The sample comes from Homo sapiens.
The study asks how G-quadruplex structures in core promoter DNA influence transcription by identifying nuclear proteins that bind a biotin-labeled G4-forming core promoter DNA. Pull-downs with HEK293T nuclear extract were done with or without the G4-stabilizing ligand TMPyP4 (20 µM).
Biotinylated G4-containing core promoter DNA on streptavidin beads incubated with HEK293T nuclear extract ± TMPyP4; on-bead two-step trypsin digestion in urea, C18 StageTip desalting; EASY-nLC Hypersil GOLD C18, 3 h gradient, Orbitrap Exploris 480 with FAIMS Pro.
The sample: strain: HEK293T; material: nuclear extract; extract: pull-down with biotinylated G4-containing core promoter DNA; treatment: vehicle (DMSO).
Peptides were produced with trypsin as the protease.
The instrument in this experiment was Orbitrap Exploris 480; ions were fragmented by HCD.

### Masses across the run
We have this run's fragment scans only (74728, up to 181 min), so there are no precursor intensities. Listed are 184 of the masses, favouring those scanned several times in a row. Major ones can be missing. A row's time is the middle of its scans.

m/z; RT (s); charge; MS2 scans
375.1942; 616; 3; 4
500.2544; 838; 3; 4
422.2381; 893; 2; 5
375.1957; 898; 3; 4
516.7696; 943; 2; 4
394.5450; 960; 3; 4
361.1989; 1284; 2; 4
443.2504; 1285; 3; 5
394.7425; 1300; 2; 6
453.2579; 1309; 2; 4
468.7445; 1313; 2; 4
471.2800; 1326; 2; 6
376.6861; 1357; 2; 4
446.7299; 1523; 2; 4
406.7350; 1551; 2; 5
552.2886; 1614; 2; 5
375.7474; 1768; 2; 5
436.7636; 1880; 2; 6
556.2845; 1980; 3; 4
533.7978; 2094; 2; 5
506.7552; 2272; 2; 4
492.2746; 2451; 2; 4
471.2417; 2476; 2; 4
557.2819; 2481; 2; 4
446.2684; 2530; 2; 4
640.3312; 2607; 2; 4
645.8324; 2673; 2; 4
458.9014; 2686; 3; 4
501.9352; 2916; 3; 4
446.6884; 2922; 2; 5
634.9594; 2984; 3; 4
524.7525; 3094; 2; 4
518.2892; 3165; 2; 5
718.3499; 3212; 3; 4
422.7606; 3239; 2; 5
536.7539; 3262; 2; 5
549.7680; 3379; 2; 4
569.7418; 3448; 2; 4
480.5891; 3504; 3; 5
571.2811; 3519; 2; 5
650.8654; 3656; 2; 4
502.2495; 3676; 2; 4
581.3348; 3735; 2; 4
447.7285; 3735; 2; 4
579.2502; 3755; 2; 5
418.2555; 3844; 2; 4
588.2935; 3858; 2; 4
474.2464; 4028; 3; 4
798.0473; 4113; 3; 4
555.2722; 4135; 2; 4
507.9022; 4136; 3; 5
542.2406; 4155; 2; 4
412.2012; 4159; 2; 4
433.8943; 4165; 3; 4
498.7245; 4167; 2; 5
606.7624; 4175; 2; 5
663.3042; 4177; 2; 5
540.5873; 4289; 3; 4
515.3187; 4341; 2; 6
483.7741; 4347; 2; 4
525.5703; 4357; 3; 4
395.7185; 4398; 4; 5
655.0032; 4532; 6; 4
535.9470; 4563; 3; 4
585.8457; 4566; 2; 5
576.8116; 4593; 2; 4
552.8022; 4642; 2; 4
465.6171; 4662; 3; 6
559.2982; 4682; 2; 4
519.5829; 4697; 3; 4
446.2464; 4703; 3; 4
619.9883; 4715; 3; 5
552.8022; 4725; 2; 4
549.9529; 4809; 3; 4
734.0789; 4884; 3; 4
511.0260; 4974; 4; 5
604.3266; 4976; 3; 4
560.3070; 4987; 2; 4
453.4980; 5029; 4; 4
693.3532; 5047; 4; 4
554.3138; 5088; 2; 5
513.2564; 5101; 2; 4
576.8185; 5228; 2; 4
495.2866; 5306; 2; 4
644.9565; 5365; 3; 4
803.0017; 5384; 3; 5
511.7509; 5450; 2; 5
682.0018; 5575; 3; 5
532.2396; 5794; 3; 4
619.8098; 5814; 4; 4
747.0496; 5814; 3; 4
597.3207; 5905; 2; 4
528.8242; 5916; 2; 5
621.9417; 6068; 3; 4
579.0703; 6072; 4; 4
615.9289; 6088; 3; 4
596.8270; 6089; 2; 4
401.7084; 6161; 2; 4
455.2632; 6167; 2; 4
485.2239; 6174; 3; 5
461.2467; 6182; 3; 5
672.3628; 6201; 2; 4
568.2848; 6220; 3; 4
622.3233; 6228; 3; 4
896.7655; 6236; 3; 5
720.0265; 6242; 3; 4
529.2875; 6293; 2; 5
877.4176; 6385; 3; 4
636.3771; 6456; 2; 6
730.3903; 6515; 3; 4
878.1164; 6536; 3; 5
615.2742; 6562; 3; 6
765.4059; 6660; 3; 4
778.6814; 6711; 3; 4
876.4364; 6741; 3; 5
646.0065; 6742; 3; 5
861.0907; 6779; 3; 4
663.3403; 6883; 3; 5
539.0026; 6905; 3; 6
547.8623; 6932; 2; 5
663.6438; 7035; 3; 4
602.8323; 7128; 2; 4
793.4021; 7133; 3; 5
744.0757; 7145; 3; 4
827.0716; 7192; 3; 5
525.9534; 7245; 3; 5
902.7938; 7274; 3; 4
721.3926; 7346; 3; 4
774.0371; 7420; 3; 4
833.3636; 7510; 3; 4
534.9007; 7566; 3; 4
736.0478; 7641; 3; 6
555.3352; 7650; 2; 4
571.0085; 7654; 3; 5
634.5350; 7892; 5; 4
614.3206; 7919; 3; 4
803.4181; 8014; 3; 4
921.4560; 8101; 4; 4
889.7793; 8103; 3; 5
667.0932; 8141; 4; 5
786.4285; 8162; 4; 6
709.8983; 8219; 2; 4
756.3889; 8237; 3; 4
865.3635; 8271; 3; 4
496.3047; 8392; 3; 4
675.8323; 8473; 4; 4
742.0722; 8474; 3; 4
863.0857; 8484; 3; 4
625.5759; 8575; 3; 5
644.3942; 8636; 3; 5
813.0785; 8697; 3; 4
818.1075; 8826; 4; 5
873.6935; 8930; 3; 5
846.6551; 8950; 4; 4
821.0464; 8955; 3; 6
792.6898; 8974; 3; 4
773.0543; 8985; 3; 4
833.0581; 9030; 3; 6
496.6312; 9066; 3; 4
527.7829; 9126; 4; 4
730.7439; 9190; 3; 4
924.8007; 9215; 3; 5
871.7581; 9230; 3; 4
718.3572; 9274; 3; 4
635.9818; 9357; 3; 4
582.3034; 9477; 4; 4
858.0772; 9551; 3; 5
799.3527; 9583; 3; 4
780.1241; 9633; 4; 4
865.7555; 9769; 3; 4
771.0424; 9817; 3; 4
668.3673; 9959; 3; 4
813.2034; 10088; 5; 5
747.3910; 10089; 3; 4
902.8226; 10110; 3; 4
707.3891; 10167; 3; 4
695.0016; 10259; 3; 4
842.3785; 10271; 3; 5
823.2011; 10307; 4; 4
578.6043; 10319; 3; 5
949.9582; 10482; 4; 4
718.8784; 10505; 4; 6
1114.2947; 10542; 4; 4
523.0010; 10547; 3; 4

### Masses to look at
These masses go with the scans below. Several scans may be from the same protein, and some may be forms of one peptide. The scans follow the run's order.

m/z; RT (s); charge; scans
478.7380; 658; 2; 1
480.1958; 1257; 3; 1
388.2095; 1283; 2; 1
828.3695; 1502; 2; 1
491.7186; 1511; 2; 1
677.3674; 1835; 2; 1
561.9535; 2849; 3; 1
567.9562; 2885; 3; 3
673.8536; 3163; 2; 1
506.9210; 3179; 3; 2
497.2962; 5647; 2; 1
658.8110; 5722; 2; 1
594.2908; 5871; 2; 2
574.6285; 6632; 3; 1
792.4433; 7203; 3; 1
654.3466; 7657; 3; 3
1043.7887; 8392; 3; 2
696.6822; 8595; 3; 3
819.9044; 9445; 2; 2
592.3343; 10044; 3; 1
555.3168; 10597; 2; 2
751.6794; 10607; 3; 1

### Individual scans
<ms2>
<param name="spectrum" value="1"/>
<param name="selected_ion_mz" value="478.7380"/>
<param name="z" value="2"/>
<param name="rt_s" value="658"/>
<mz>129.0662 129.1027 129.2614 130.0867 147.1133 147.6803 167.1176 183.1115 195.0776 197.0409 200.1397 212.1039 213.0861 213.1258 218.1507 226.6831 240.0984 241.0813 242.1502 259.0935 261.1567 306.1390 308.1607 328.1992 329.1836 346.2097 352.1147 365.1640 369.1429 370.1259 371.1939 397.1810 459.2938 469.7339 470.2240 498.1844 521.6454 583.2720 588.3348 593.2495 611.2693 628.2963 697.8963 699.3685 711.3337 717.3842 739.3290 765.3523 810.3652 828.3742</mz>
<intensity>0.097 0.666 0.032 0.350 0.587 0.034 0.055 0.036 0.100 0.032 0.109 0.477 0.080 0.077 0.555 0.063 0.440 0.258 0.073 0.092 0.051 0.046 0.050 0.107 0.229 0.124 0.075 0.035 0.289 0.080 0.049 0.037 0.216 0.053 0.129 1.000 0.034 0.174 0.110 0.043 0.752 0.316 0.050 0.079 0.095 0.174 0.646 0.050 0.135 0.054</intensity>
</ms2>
What each peak is: 498.1844 b4 | 611.2693 b5 | 129.1027 y1-H2O | 739.3290 b6 | 147.1133 y1 | 218.1507 y2 | 212.1039 a2 | 240.0984 b2 | 130.0867 y1-NH3 | 369.1429 b3 | 241.0813 internal-E(-h2o)E | 329.1836 y3-NH3 | 459.2938 y4 | 717.3842 y6 | 583.2720 a5 | 810.3652 b7 | 470.2240 p-NH3^2 | 346.2097 y3 | 588.3348 y5 | 200.1397 y2-H2O | 328.1992 y3-H2O | 711.3337 a6 | 259.0935 internal-EE | 213.0861 internal-E(-h2o)E-CO | 370.1259 internal-E(-h2o)EE | 699.3685 y6-H2O | 352.1147 b3-NH3 | 242.1502 internal-LQ | 469.7339 p-H2O^2 | 371.1939 internal-ELQ
Proposed sequence: QE(-h2o)EELQAK
Confidence: 0.75
Not ruled out: QEE(-h2o)ELQAK (0.15)
These differ only in where the modification sits.
From: Myosin-10 (MYH10, P35580)

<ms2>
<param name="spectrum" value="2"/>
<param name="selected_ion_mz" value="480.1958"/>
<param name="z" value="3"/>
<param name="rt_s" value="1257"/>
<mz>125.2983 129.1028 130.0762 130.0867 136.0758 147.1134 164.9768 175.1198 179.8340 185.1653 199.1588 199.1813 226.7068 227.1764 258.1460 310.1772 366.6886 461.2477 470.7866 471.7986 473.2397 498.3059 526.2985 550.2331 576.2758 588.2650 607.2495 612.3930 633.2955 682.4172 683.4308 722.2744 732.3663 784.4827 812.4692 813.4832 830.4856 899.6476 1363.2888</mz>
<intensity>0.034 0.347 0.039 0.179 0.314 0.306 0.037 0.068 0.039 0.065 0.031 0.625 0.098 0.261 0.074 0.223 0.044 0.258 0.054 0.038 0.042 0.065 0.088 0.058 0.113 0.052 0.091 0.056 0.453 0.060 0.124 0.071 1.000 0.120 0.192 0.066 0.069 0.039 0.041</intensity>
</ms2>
What each peak is: 129.1028 y1-H2O | 136.0758 Y immonium | 147.1134 y1 | 310.1772 y2 | 130.0867 y1-NH3 | 607.2495 b5 | 722.2744 b6 | 550.2331 b4 | 588.2650 y4 | 473.2397 y3
Proposed sequence: YRDDGDEDYYK
Confidence: 0.99
From: DNA excision repair protein ERCC-6 (ERCC6, Q03468)

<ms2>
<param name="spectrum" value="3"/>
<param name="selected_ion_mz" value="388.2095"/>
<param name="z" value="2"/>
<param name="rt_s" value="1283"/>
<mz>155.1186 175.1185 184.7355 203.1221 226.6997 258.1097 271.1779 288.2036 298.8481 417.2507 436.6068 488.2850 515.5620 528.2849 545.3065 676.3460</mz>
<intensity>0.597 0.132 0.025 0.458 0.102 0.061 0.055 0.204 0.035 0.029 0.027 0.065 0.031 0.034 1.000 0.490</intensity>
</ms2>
What each peak is: 545.3065 y5 | 676.3460 y6 | 203.1221 a2 | 288.2036 y2 | 175.1185 y1 | 488.2850 y4 | 258.1097 internal-GAE | 271.1779 y2-NH3 | 528.2849 y5-NH3 | 417.2507 y3
Proposed sequence: VMGAELR
Confidence: 0.50
Not ruled out: VMGAEIR (0.50)
I/L variants: identical fragment masses.
From: Myosin light polypeptide 6 (MYL6, P60660) (or a close relative)

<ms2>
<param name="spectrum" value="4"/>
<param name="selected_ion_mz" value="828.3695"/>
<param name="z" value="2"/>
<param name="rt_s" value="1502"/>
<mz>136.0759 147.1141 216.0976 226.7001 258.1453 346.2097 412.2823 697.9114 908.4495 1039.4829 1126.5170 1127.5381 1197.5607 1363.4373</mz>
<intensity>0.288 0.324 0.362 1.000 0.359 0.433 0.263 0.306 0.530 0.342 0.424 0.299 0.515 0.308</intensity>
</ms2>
What each peak is: 908.4495 y8 | 1197.5607 y11 | 346.2097 y3 | 1126.5170 y10 | 216.0976 b2 | 258.1453 y2-NH3 | 1039.4829 y9 | 147.1141 y1
Proposed sequence: NTDQASMPENTVAQK, carrying a sodium ion in place of a proton (+21.982 Da) at an undetermined site
Confidence: 0.90
From: Myosin-10 (MYH10, P35580)

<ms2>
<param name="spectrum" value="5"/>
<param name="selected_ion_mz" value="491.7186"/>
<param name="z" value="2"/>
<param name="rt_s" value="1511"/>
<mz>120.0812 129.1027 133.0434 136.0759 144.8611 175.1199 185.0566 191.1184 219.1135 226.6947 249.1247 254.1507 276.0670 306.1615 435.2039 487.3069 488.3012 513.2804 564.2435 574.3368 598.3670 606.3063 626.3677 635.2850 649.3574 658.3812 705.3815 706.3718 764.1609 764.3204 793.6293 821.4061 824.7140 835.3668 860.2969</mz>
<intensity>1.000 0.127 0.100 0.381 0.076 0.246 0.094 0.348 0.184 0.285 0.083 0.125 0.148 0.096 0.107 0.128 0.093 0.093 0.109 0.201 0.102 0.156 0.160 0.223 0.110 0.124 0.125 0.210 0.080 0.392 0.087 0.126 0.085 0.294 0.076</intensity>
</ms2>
What each peak is: 120.0812 F immonium | 764.3204 y6 | 191.1184 a2 | 835.3668 y7 | 175.1199 y1 | 635.2850 y5 | 219.1135 b2 | 564.2435 y4 | 435.2039 y3 | 306.1615 y2
Proposed sequence: FAEAEEMR
Confidence: 0.99
From: Myosin-10 (MYH10, P35580)

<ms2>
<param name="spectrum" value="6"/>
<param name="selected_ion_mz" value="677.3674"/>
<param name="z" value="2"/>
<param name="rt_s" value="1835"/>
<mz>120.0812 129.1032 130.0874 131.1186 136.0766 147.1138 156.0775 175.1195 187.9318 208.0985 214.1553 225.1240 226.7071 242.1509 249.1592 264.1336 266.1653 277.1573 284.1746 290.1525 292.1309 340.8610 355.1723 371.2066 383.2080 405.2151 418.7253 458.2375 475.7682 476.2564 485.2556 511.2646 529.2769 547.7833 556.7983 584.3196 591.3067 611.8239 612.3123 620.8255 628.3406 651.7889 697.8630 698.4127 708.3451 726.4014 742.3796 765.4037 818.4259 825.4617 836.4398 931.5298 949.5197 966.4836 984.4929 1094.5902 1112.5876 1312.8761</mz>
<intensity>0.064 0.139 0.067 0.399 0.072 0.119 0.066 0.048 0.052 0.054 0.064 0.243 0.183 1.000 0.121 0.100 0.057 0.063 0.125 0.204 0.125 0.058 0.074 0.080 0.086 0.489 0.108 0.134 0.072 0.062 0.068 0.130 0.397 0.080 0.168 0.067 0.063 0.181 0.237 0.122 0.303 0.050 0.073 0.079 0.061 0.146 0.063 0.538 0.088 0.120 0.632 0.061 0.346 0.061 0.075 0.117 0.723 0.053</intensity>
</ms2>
What each peak is: 242.1509 b2 | 1112.5876 y10 | 836.4398 y8 | 765.4037 y7 | 405.2151 b3 | 529.2769 y5 | 949.5197 y9 | 628.3406 y6 | 225.1240 b2-NH3 | 612.3123 y11-NH3^2 | 611.8239 y11-H2O^2 | 556.7983 y10^2 | 726.4014 b6 | 129.1032 y1-H2O | 458.2375 y4 | 511.2646 y5-H2O | 292.1309 internal-QY | 284.1746 y2 | 620.8255 y11^2 | 249.1592 internal-YL-CO | 825.4617 b7 | 147.1138 y1 | 1094.5902 y10-H2O | 418.7253 y8^2 | 264.1336 internal-QY-CO | 818.4259 y8-H2O | 383.2080 y7^2 | 371.2066 y3 | 547.7833 y10-H2O^2 | 136.0766 Y immonium | 485.2556 internal-YLAH | 130.0874 y1-NH3 | 214.1553 a2 | 277.1573 internal-YL
Proposed sequence: IQYLAHVASSHK
Confidence: 0.99
From: Myosin-10 (MYH10, P35580)

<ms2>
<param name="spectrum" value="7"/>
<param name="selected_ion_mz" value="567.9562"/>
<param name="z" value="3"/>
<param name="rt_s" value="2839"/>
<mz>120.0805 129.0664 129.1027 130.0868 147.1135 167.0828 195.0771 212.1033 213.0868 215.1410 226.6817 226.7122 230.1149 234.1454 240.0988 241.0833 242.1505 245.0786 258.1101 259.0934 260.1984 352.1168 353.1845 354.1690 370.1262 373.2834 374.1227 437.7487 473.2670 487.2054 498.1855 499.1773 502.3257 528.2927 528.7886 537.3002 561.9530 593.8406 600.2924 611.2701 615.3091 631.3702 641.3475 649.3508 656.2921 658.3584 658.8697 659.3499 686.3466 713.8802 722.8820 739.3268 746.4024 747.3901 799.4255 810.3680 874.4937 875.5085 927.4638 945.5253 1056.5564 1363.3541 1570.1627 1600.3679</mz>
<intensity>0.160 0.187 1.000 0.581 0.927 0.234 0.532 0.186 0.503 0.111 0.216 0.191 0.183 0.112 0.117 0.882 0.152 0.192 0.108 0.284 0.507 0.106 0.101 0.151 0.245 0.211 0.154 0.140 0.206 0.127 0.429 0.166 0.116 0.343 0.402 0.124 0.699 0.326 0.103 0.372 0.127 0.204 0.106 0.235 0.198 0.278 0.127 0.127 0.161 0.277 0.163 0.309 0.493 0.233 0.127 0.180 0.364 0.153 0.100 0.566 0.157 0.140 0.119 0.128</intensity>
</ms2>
What each peak is: 129.1027 y1-H2O | 147.1135 y1 | 241.0833 b2-NH3 | 561.9530 p-H2O^3 | 130.0868 y1-NH3 | 945.5253 y8 | 260.1984 y2 | 746.4024 y6 | 498.1855 b4-H2O | 528.7886 y9-NH3^2 | 611.2701 b5-H2O | 874.4937 y7 | 528.2927 y9-H2O^2 | 593.8406 y10^2 | 739.3268 b6-H2O | 259.0934 internal-EE | 658.3584 y11^2 | 713.8802 y12-H2O^2 | 370.1262 b3-NH3 | 649.3508 y11-H2O^2 | 373.2834 y3 | 473.2670 y8^2 | 631.3702 y5 | 656.2921 b11-H2O^2 | 245.0786 internal-DE | 230.1149 a2 | 810.3680 b7-H2O | 722.8820 y12^2 | 1056.5564 y9-NH3 | 374.1227 internal-DEE | 242.1505 internal-LQ | 437.7487 y7^2 | 487.2054 internal-DEEL | 537.3002 y9^2 | 240.0988 b2-H2O | 502.3257 y4 | 258.1101 b2
Proposed sequence: QEEELQAKDEELLK
Confidence: 0.99
From: Myosin-10 (MYH10, P35580)

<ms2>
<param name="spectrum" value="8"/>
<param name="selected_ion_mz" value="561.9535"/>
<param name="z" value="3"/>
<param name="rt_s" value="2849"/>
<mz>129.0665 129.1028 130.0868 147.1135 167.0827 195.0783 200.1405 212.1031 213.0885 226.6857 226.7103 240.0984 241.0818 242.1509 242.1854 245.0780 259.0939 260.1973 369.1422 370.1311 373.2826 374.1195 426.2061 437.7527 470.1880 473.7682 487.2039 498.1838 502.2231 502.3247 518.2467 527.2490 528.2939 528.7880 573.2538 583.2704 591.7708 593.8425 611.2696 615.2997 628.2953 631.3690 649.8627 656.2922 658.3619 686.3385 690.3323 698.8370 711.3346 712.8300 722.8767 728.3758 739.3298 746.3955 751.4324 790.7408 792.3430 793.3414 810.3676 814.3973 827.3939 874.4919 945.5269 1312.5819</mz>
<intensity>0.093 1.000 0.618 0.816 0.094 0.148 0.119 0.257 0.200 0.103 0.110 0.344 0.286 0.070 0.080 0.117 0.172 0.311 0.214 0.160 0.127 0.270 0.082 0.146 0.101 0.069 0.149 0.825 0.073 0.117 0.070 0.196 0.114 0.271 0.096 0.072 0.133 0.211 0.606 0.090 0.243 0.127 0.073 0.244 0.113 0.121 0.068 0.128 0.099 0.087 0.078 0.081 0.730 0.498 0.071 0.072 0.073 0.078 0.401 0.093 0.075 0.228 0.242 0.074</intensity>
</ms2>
Against scan 7, this peptide measures about 18.01 Da lighter. The peaks in common include scan 7's y4, y5, y6, y7, y7^2, y8, y10^2 and y11^2.
What each peak is: 129.1028 y1-H2O | 498.1838 b4 | 147.1135 y1 | 739.3298 b6 | 130.0868 y1-NH3 | 611.2696 b5 | 746.3955 y6 | 810.3676 b7 | 240.0984 b2-H2O | 260.1973 y2 | 241.0818 b2-NH3 | 528.7880 y9-NH3^2 | 374.1195 internal-DEE | 656.2922 b11^2 | 945.5269 y8 | 874.4919 y7 | 369.1422 b3 | 593.8425 y10^2 | 527.2490 b9^2 | 259.0939 internal-EE | 487.2039 internal-DEEL | 437.7527 y7^2 | 591.7708 b10^2 | 373.2826 y3 | 631.3690 y5 | 200.1405 internal-AK | 245.0780 internal-DE | 502.3247 y4 | 528.2939 y9-H2O^2 | 658.3619 y11^2 | 470.1880 a4 | 711.3346 a6 | 712.8300 b12^2 | 242.1854 y2-H2O | 793.3414 b7-NH3 | 583.2704 a5 | 242.1509 internal-LQ | 518.2467 b9-H2O^2
Proposed sequence: QEE(-h2o)ELQAKDEELLK
Confidence: 0.60
Not ruled out: QE(-h2o)EELQAKDEELLK (0.15); QEEE(-h2o)LQAKDEELLK (0.15)
These differ only in where the modification sits.
From: Myosin-10 (MYH10, P35580)

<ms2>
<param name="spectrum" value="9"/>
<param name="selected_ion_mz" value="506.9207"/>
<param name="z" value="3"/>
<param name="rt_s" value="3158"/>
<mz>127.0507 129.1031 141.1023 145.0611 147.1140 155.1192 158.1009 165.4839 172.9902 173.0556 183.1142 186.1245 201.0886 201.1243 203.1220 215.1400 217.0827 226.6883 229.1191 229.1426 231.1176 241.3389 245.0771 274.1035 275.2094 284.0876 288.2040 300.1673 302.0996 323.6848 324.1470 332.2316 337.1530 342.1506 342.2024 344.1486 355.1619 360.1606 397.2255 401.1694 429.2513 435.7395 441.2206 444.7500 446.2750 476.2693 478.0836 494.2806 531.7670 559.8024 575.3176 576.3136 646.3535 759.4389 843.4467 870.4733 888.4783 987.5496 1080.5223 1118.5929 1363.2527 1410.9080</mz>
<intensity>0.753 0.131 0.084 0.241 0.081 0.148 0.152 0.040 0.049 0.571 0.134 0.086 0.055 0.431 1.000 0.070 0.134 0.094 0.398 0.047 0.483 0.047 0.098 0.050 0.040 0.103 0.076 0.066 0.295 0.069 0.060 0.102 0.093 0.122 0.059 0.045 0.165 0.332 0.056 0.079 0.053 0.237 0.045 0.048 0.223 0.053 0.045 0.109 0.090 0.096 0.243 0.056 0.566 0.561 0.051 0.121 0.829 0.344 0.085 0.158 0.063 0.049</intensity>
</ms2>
What each peak is: 203.1220 internal-VM-CO | 888.4783 y8 | 173.0556 b2 | 646.3535 y6 | 759.4389 y7 | 231.1176 internal-VM | 201.1243 internal-EV-CO | 229.1191 internal-EV | 987.5496 y9 | 360.1606 internal-EVM | 302.0996 b3 | 575.3176 y5 | 145.0611 a2 | 435.7395 y8-H2O^2 | 446.2750 y4 | 1118.5929 y10 | 217.0827 internal-DE-CO | 129.1031 y1-H2O | 342.1506 internal-EVM-H2O | 870.4733 y8-H2O | 494.2806 y9^2 | 284.0876 b3-H2O | 332.2316 y3 | 245.0771 internal-DE | 559.8024 y10^2 | 186.1245 internal-GK | 147.1140 y1 | 401.1694 b4 | 323.6848 y6^2 | 300.1673 internal-NGK | 342.2024 internal-VEL | 201.0886 internal-AE | 429.2513 y4-NH3 | 274.1035 a3 | 444.7500 y8^2 | 344.1486 internal-DEV | 275.2094 y2
Proposed sequence: GDEVMVELAENGKK
Confidence: 0.99
From: Myosin-10 (MYH10, P35580)

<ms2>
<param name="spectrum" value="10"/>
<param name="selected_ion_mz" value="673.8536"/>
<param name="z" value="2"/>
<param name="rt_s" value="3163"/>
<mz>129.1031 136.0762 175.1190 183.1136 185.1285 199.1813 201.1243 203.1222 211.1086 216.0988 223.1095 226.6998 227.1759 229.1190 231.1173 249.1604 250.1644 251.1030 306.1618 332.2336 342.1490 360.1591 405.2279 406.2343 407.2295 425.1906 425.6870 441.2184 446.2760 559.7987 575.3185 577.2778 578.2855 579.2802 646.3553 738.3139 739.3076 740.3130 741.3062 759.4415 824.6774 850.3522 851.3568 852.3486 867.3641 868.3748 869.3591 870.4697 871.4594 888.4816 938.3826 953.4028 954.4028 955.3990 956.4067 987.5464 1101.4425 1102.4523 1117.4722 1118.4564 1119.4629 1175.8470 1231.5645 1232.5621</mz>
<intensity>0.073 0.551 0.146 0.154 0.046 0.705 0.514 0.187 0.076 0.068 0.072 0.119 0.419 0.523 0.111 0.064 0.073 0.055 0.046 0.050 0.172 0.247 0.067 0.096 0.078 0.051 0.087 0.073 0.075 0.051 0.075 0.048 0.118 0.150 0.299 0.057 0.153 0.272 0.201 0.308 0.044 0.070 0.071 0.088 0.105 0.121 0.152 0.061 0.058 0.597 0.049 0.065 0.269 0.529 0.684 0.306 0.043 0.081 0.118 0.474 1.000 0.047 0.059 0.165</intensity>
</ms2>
Compared with scan 9, the neutral mass is about 172.05 Da lighter. Shared peaks include scan 9's y3, y4, y5, y6, y7, y8, y9 and y10^2. Shifted by that mass: that scan's b4 to 229.1190 (b2 here).
What each peak is: 888.4816 y8 | 229.1190 b2 | 201.1243 a2 | 759.4415 y7 | 987.5464 y9 | 646.3553 y6 | 360.1591 b3 | 342.1490 b3-H2O | 211.1086 b2-H2O | 446.2760 y4 | 575.3185 y5 | 441.2184 b4-H2O | 129.1031 y1-H2O | 870.4697 y8-H2O | 871.4594 y8-NH3 | 559.7987 y10^2 | 332.2336 y3
Proposed sequence: EVMVELAENGKK
Confidence: 0.99
From: Myosin-10 (MYH10, P35580)

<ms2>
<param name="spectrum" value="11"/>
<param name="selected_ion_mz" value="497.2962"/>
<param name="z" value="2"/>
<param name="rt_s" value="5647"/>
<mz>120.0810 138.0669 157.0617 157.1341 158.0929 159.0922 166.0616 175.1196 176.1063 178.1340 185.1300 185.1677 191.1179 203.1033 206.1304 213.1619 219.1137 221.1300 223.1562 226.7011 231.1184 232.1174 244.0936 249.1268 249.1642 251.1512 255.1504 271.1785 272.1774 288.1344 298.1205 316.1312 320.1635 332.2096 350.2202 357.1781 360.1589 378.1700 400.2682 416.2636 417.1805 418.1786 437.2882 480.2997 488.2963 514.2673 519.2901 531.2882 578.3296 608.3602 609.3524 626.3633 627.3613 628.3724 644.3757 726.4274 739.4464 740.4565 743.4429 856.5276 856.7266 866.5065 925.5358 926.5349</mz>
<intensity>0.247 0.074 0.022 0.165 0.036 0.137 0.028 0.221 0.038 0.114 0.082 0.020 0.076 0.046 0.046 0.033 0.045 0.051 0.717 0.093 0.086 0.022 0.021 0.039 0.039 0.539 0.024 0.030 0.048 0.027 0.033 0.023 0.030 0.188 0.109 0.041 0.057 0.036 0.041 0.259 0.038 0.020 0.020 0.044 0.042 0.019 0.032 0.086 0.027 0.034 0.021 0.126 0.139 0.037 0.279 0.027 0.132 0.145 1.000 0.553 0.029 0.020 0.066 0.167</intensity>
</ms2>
What each peak is: 743.4429 y6 | 223.1562 a2 | 856.5276 y7 | 251.1512 b2 | 644.3757 y5 | 416.2636 y3 | 175.1196 y1 | 332.2096 b3-H2O | 626.3633 y5-H2O | 350.2202 b3 | 531.2882 y4 | 488.2963 p-H2O^2 | 357.1781 internal-LDQ | 158.0929 y1-NH3 | 213.1619 internal-LV | 271.1785 y2-NH3 | 578.3296 b5 | 244.0936 internal-DQ | 514.2673 y4-NH3
Proposed sequence: HLVLDQLR
Confidence: 0.99
From: Myosin-10 (MYH10, P35580) (or a close relative)

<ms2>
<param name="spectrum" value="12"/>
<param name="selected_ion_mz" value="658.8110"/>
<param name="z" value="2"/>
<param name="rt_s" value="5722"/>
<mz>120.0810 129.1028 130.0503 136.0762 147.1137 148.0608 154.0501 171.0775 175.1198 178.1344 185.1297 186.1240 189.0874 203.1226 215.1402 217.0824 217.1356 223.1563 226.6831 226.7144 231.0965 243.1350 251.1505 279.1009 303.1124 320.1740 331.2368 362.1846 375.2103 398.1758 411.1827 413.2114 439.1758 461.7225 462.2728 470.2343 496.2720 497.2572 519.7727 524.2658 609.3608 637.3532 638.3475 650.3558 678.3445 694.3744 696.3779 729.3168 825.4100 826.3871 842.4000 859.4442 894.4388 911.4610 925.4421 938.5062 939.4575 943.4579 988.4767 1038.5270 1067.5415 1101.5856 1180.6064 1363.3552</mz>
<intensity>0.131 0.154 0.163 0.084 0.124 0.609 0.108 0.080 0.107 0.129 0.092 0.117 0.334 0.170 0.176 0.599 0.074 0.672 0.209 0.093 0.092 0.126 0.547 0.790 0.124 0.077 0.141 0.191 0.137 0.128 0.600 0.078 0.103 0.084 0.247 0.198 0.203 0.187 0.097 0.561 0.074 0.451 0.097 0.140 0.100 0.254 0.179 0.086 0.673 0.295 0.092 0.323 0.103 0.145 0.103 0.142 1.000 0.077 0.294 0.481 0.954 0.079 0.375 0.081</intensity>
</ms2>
What each peak is: 939.4575 b8 | 279.1009 y2 | 825.4100 b7 | 148.0608 y1 | 411.1827 b3 | 524.2658 b4 | 1038.5270 b9 | 637.3532 b5 | 694.3744 b6 | 496.2720 a4 | 470.2343 b8^2 | 130.0503 y1-H2O | 911.4610 a8 | 303.1124 internal-GMN | 519.7727 b9^2 | 461.7225 b8-NH3^2 | 413.2114 b7^2 | 609.3608 a5
Proposed sequence: LC(cam)HLLGMNVME
Confidence: 0.99
From: Myosin-10 (MYH10, P35580)

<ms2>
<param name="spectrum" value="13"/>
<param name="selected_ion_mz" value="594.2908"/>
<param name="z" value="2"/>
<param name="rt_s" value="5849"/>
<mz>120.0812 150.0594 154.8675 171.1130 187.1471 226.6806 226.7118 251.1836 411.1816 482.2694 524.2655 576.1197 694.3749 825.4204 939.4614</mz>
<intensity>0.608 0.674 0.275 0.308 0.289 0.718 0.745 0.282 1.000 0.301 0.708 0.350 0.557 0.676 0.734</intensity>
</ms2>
Relative to scan 12, this peptide measures about 129.04 Da lighter. The peaks in common include scan 12's b3, b4, b6, b7 and b8. Moved by the same mass: scan 12's y2 to 150.0594 (y1 here).
What each peak is: 411.1816 b3 | 939.4614 b8 | 524.2655 b4 | 825.4204 b7 | 150.0594 y1 | 694.3749 b6 | 171.1130 internal-LG
Proposed sequence: LC(cam)HLLGMNVM
Confidence: 0.99
From: Myosin-10 (MYH10, P35580)

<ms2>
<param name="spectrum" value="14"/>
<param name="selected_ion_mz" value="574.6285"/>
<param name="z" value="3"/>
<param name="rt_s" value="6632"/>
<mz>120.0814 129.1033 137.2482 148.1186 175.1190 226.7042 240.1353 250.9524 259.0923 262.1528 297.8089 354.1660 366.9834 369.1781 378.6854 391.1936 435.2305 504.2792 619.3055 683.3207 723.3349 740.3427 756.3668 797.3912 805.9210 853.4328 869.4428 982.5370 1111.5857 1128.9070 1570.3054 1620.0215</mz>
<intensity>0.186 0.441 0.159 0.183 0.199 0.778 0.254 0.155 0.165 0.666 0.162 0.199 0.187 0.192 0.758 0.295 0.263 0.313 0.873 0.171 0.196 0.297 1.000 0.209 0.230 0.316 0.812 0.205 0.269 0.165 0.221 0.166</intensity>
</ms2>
What each peak is: 756.3668 y6 | 619.3055 y5 | 869.4428 y7 | 378.6854 y6^2 | 262.1528 y2 | 853.4328 b7 | 504.2792 y4 | 740.3427 b6 | 391.1936 y3 | 1111.5857 y9 | 435.2305 y7^2 | 240.1353 b2 | 797.3912 y13^2 | 982.5370 y8 | 354.1660 internal-Q(-nh3)EL | 175.1190 y1 | 369.1781 b3 | 259.0923 internal-EE
Proposed sequence: KQ(-nh3)ELEEILHDLESR
Confidence: 0.65
From: Myosin-10 (MYH10, P35580), if the peptide is right

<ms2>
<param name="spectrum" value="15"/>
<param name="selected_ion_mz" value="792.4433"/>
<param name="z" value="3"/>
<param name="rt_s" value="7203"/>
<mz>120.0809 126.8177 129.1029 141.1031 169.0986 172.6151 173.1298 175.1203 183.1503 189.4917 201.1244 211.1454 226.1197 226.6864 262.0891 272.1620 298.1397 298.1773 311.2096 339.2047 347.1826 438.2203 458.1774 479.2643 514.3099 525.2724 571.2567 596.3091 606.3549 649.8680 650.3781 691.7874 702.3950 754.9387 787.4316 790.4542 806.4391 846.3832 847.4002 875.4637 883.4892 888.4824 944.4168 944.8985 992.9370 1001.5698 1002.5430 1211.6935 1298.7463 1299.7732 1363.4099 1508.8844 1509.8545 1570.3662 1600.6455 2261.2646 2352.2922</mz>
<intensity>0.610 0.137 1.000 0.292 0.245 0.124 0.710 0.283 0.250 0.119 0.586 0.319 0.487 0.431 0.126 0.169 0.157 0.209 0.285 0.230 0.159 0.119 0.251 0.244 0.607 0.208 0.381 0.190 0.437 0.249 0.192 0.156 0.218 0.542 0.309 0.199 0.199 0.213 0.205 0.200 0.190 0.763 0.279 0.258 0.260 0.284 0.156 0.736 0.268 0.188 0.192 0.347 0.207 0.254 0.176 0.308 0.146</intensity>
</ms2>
What each peak is: 888.4824 y7 | 1211.6935 y10 | 173.1298 a2 | 514.3099 y4 | 201.1244 b2 | 754.9387 y13^2 | 226.1197 internal-PAG | 606.3549 y10^2 | 1508.8844 y13 | 211.1454 internal-PL | 787.4316 y6 | 141.1031 internal-AP-CO | 1001.5698 y8 | 175.1203 y1 | 1298.7463 y11 | 183.1503 internal-PL-CO | 649.8680 y11^2 | 169.0986 internal-AP | 479.2643 b6-H2O | 339.2047 internal-PAGI | 298.1773 internal-PLS | 525.2724 internal-PAGIAD | 790.4542 y14^2 | 883.4892 y16^2 | 272.1620 b3 | 262.0891 internal-TC(cam)
Proposed sequence: SLAPAGIADAPLSPLLTC(cam)IPNKR
Confidence: 0.99
From: Centromere protein N (CENPN, Q96H22)

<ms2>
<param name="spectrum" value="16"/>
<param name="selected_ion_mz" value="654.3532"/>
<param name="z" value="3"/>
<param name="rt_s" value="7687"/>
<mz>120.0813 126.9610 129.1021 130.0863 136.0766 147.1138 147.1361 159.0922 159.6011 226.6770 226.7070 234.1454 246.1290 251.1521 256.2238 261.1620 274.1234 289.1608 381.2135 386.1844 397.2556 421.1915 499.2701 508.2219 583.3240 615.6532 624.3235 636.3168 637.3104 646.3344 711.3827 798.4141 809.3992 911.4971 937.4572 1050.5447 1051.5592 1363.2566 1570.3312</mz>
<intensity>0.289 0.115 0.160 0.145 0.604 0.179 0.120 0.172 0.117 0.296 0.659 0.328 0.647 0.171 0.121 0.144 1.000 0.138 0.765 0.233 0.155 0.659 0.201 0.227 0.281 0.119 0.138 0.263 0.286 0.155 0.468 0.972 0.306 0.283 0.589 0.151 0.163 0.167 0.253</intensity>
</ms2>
What each peak is: 798.4141 y8 | 136.0766 Y immonium | 937.4572 b7 | 711.3827 y7 | 809.3992 b6 | 120.0813 F immonium | 911.4971 y9 | 583.3240 y5 | 386.1844 b3 | 499.2701 b4 | 147.1138 y1 | 251.1521 internal-HI | 129.1021 y1-H2O | 397.2556 y3 | 646.3344 b5 | 1050.5447 b8 | 130.0863 y1-NH3 | 261.1620 internal-IF
Proposed sequence: TFHIFYQLLSGAGEHLK
Confidence: 0.90
From: Myosin-10 (MYH10, P35580)

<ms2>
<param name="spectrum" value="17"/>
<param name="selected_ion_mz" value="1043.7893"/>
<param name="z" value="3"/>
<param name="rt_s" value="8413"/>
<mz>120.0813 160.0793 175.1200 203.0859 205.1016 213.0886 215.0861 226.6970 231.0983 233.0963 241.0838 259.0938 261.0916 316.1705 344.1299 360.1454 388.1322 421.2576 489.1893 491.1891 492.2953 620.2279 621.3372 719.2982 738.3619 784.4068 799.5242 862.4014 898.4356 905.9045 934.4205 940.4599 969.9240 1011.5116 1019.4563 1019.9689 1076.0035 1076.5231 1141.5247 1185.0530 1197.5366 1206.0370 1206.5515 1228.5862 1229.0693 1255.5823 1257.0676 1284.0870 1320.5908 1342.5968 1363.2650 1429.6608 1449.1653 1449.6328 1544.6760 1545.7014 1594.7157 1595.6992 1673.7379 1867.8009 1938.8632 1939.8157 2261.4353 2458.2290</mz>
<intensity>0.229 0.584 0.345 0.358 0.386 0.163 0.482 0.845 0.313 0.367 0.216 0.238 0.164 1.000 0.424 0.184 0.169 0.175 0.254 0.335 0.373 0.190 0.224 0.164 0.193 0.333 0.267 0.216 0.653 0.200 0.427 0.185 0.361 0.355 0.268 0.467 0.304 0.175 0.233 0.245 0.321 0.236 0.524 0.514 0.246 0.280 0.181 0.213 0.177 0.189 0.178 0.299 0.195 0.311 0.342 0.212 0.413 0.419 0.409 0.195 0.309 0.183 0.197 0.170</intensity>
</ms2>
What each peak is: 898.4356 y7 | 1228.5862 y10 | 215.0861 b2-H2O | 934.4205 y16^2 | 344.1299 b3-H2O | 1673.7379 y14 | 205.1016 a2 | 492.2953 y4 | 233.0963 b2 | 969.9240 y17^2 | 1011.5116 y8 | 175.1200 y1 | 1544.6760 y13 | 491.1891 b4 | 784.4068 y6 | 1197.5366 y21-NH3^2 | 231.0983 internal-TE | 1938.8632 y17 | 1076.0035 y19^2 | 1429.6608 y12 | 1255.5823 y22^2 | 1019.4563 y18^2 | 259.0938 internal-EE | 1206.0370 y21^2 | 1141.5247 y20^2 | 120.0813 F immonium | 621.3372 y5 | 241.0838 internal-EE-H2O | 905.9045 y15^2 | 1449.1653 y25^2 | 1867.8009 y16 | 620.2279 b5 | 1342.5968 y11 | 421.2576 y3 | 719.2982 b6 | 261.0916 internal-EM | 213.0886 internal-TE-H2O
Proposed sequence: MTEEEVEMLVAGHEDSNGC(cam)INYEAFVR
Confidence: 0.99
From: Myosin light polypeptide 6 (MYL6, P60660)

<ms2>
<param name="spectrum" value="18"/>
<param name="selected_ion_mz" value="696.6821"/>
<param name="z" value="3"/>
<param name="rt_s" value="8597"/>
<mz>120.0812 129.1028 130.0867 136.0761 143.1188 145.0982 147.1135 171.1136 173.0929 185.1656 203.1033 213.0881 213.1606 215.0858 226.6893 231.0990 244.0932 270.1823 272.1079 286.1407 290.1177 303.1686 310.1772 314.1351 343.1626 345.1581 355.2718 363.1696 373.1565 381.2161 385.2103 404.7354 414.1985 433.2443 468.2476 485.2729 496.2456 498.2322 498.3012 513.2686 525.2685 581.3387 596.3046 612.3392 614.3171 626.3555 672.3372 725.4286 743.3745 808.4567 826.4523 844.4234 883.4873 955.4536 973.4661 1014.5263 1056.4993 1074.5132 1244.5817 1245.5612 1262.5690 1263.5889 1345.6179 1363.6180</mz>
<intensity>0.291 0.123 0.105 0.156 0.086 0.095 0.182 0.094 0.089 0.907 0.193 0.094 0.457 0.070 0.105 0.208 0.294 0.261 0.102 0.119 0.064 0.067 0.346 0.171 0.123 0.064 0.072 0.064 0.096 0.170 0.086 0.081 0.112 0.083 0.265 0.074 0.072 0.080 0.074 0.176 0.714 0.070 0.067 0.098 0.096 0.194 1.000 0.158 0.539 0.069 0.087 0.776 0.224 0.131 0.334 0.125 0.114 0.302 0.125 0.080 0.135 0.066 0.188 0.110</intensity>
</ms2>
What each peak is: 672.3372 y6 | 185.1656 a2 | 844.4234 y8 | 525.2685 y5 | 743.3745 y7 | 213.1606 b2 | 310.1772 y2 | 973.4661 y9 | 1074.5132 y10 | 244.0932 internal-DQ | 120.0812 F immonium | 468.2476 y4 | 270.1823 b3 | 883.4873 b9 | 231.0990 internal-TE | 626.3555 b6 | 203.1033 internal-TE-CO | 1345.6179 y13-H2O | 147.1135 y1 | 381.2161 y3 | 725.4286 b7 | 136.0761 Y immonium | 1262.5690 y12 | 955.4536 y9-H2O | 1014.5263 b10 | 343.1626 internal-DQV | 129.1028 y1-H2O | 286.1407 internal-GLD | 1056.4993 y10-H2O | 414.1985 y8-NH3^2 | 1363.6180 y13 | 130.0867 y1-NH3 | 272.1079 internal-TGM-H2O | 145.0982 internal-TA-CO | 213.0881 internal-TE-H2O | 171.1136 internal-GL | 173.0929 internal-TA | 143.1188 internal-GL-CO | 385.2103 internal-VGLD | 1245.5612 y12-NH3 | 808.4567 b8-H2O | 363.1696 internal-AFGS | 290.1177 internal-TGM
Proposed sequence: IVGLDQVTGMTETAFGSAYK
Confidence: 0.99
From: Myosin-10 (MYH10, P35580)

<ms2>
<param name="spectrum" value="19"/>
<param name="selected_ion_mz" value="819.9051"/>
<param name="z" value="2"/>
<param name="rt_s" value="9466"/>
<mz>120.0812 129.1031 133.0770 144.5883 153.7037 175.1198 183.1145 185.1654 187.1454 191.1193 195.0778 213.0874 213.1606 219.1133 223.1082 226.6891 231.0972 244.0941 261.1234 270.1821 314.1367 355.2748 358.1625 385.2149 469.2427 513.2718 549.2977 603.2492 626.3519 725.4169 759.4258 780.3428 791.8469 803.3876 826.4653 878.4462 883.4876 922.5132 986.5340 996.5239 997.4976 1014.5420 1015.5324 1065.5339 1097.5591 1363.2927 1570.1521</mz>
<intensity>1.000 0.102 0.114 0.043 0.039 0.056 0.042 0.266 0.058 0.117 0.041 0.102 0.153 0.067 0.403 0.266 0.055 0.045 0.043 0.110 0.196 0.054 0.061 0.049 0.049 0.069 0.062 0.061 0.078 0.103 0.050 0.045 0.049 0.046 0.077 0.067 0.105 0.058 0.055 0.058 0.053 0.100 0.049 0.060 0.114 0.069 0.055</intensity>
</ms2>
Compared with scan 18, the neutral mass is about 449.23 Da lighter. Recurring here: scan 18's b2, b3, b6, b7, b9 and b10. Shifted by that mass: scan 18's y6 to 223.1082 (y2 here).
What each peak is: 120.0812 F immonium | 223.1082 y2 | 185.1654 a2 | 213.1606 b2 | 191.1193 internal-AF-CO | 1097.5591 b11-H2O | 270.1821 b3 | 883.4876 b9 | 725.4169 b7 | 213.0874 internal-TE-H2O | 1014.5420 b10 | 626.3519 b6 | 826.4653 b8 | 219.1133 internal-AF | 996.5239 b10-H2O | 986.5340 a10 | 231.0972 internal-TE | 997.4976 b10-NH3 | 244.0941 internal-DQ
Proposed sequence: IVGLDQVTGMTETAFG
Confidence: 0.99
From: Myosin-10 (MYH10, P35580)

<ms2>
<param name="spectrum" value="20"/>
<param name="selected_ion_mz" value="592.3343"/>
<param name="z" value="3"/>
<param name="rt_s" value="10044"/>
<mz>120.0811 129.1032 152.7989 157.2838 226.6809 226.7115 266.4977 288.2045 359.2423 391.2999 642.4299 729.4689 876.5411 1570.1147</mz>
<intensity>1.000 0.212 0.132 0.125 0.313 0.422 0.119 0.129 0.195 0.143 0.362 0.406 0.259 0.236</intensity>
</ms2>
What each peak is: 120.0811 F immonium | 729.4689 y7 | 642.4299 y6 | 876.5411 y8 | 359.2423 y3 | 288.2045 y2
Proposed sequence: ILNGEMQIFSGLIALR
Confidence: 0.90
From: DNA excision repair protein ERCC-6 (ERCC6, Q03468)

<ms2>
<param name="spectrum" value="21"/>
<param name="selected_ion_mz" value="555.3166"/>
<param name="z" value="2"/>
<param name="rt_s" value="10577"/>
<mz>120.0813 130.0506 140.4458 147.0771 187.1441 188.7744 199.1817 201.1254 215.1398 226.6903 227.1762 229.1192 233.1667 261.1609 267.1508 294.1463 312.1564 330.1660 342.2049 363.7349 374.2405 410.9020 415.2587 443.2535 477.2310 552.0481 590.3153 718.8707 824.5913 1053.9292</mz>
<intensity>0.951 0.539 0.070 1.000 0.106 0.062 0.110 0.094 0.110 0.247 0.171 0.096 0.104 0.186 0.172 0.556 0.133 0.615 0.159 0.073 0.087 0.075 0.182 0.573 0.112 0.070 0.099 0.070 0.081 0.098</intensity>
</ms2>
What each peak is: 147.0771 y1 | 120.0813 F immonium | 330.1660 b3 | 443.2535 b4 | 294.1463 y2 | 130.0506 y1-NH3 | 261.1609 internal-IF | 415.2587 a4 | 227.1762 internal-II | 342.2049 internal-DII | 312.1564 b3-H2O | 199.1817 internal-II-CO | 215.1398 b2 | 187.1441 a2 | 233.1667 internal-IF-CO | 229.1192 internal-DI | 201.1254 internal-DI-CO
Proposed sequence: ITDIIIFFQ
Confidence: 0.99
From: Myosin-10 (MYH10, P35580)

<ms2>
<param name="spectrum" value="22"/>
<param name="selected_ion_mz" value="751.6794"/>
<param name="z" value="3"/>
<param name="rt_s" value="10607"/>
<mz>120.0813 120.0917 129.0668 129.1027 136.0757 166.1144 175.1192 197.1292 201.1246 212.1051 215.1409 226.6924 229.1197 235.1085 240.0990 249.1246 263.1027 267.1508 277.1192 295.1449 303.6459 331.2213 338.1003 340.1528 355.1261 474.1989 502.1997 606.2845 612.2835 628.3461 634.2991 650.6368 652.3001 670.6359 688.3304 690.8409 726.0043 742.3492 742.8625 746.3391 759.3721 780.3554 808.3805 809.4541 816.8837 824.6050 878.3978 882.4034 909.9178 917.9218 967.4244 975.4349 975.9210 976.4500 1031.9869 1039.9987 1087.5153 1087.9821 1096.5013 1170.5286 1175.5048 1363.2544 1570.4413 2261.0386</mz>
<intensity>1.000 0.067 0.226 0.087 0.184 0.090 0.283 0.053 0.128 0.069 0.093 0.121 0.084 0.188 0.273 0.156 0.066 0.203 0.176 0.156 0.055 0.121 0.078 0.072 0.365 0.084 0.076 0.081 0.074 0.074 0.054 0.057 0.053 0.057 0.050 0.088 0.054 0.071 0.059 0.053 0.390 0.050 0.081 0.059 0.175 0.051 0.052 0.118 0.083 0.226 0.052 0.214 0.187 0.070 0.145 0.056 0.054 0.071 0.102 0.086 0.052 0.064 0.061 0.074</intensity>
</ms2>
What each peak is: 120.0813 F immonium | 175.1192 y1 | 249.1246 b4^2 | 742.3492 internal-PPEDFR | 878.3978 y14^2 | 688.3304 b11^2
Proposed sequence: QPDRHPPEDFRHSSEDFR isolated at M+1
Confidence: 0.55
From: RNA-binding protein 12B (RBM12B, Q8IXT5), if the peptide is right

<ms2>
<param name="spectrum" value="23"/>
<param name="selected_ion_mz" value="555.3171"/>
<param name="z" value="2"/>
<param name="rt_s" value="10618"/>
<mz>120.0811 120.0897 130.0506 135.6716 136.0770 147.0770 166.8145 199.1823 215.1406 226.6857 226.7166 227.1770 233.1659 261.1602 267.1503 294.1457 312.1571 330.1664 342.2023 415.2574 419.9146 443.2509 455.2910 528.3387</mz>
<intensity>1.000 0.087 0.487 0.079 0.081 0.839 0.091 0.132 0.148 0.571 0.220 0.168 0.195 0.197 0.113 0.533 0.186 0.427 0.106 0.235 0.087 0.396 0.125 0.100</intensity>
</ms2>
Same precursor as scan 21. The peaks in common include scan 21's b2, b3, b4, y1 and y2.
What each peak is: 120.0811 F immonium | 147.0770 y1 | 294.1457 y2 | 130.0506 y1-NH3 | 330.1664 b3 | 443.2509 b4 | 415.2574 a4 | 261.1602 internal-IF | 233.1659 internal-IF-CO | 312.1571 b3-H2O | 227.1770 internal-II | 215.1406 b2 | 199.1823 internal-II-CO | 455.2910 internal-DIII | 342.2023 internal-DII
Proposed sequence: ITDIIIFFQ
Confidence: 0.99
From: Myosin-10 (MYH10, P35580)

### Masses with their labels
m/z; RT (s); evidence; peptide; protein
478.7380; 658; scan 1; QE(-h2o)EELQAK (site uncertain); MYH10
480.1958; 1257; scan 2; YRDDGDEDYYK; ERCC6
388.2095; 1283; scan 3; VMGAELR (I or L uncertain); MYL6 (or a close relative)
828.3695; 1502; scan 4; NTDQASMPENTVAQK and a sodium ion in place of a proton (+21.982 Da), position not fixed by the fragments; MYH10
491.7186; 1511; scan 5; FAEAEEMR; MYH10
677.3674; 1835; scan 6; IQYLAHVASSHK; MYH10
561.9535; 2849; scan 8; QEE(-h2o)ELQAKDEELLK (site uncertain); MYH10
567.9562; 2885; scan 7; QEEELQAKDEELLK; MYH10
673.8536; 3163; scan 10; EVMVELAENGKK; MYH10
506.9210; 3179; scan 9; GDEVMVELAENGKK; MYH10
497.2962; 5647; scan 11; HLVLDQLR; MYH10 (or a close relative)
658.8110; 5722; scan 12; LC(cam)HLLGMNVME; MYH10
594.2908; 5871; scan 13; LC(cam)HLLGMNVM; MYH10
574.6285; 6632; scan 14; KQ(-nh3)ELEEILHDLESR (uncertain); MYH10, if the peptide is right
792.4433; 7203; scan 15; SLAPAGIADAPLSPLLTC(cam)IPNKR; CENPN
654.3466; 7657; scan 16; TFHIFYQLLSGAGEHLK; MYH10
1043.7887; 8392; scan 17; MTEEEVEMLVAGHEDSNGC(cam)INYEAFVR; MYL6
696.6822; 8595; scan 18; IVGLDQVTGMTETAFGSAYK; MYH10
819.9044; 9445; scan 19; IVGLDQVTGMTETAFG; MYH10
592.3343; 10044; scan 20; ILNGEMQIFSGLIALR; ERCC6
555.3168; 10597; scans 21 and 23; ITDIIIFFQ; MYH10
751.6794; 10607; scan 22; QPDRHPPEDFRHSSEDFR isolated at M+1 (uncertain); RBM12B, if the peptide is right

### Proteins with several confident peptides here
- Scans 1, 4, 5, 6, 7, 8, 9, 10, 11, 12, 13, 16, 18, 19, 21 and 23: 14 peptides of Myosin-10 (MYH10, P35580). These scans cover residues 55-68, 192-203, 280-296, 366-391, 625-644, 693-700, 786-794, 850-863 and 903-910 of its 1976 residues. 1 of the peptides could also come from a close relative. Scan 14 may belong here too.
- Scans 2 and 20: 2 peptides of DNA excision repair protein ERCC-6 (ERCC6, Q03468). These scans cover residues 452-462 and 788-803 of its 1493 residues.
- Scans 3 and 17: 2 peptides of Myosin light polypeptide 6 (MYL6, P60660). These scans cover residues 104-110 and 120-146 of its 151 residues. 1 of the peptides could also come from a close relative.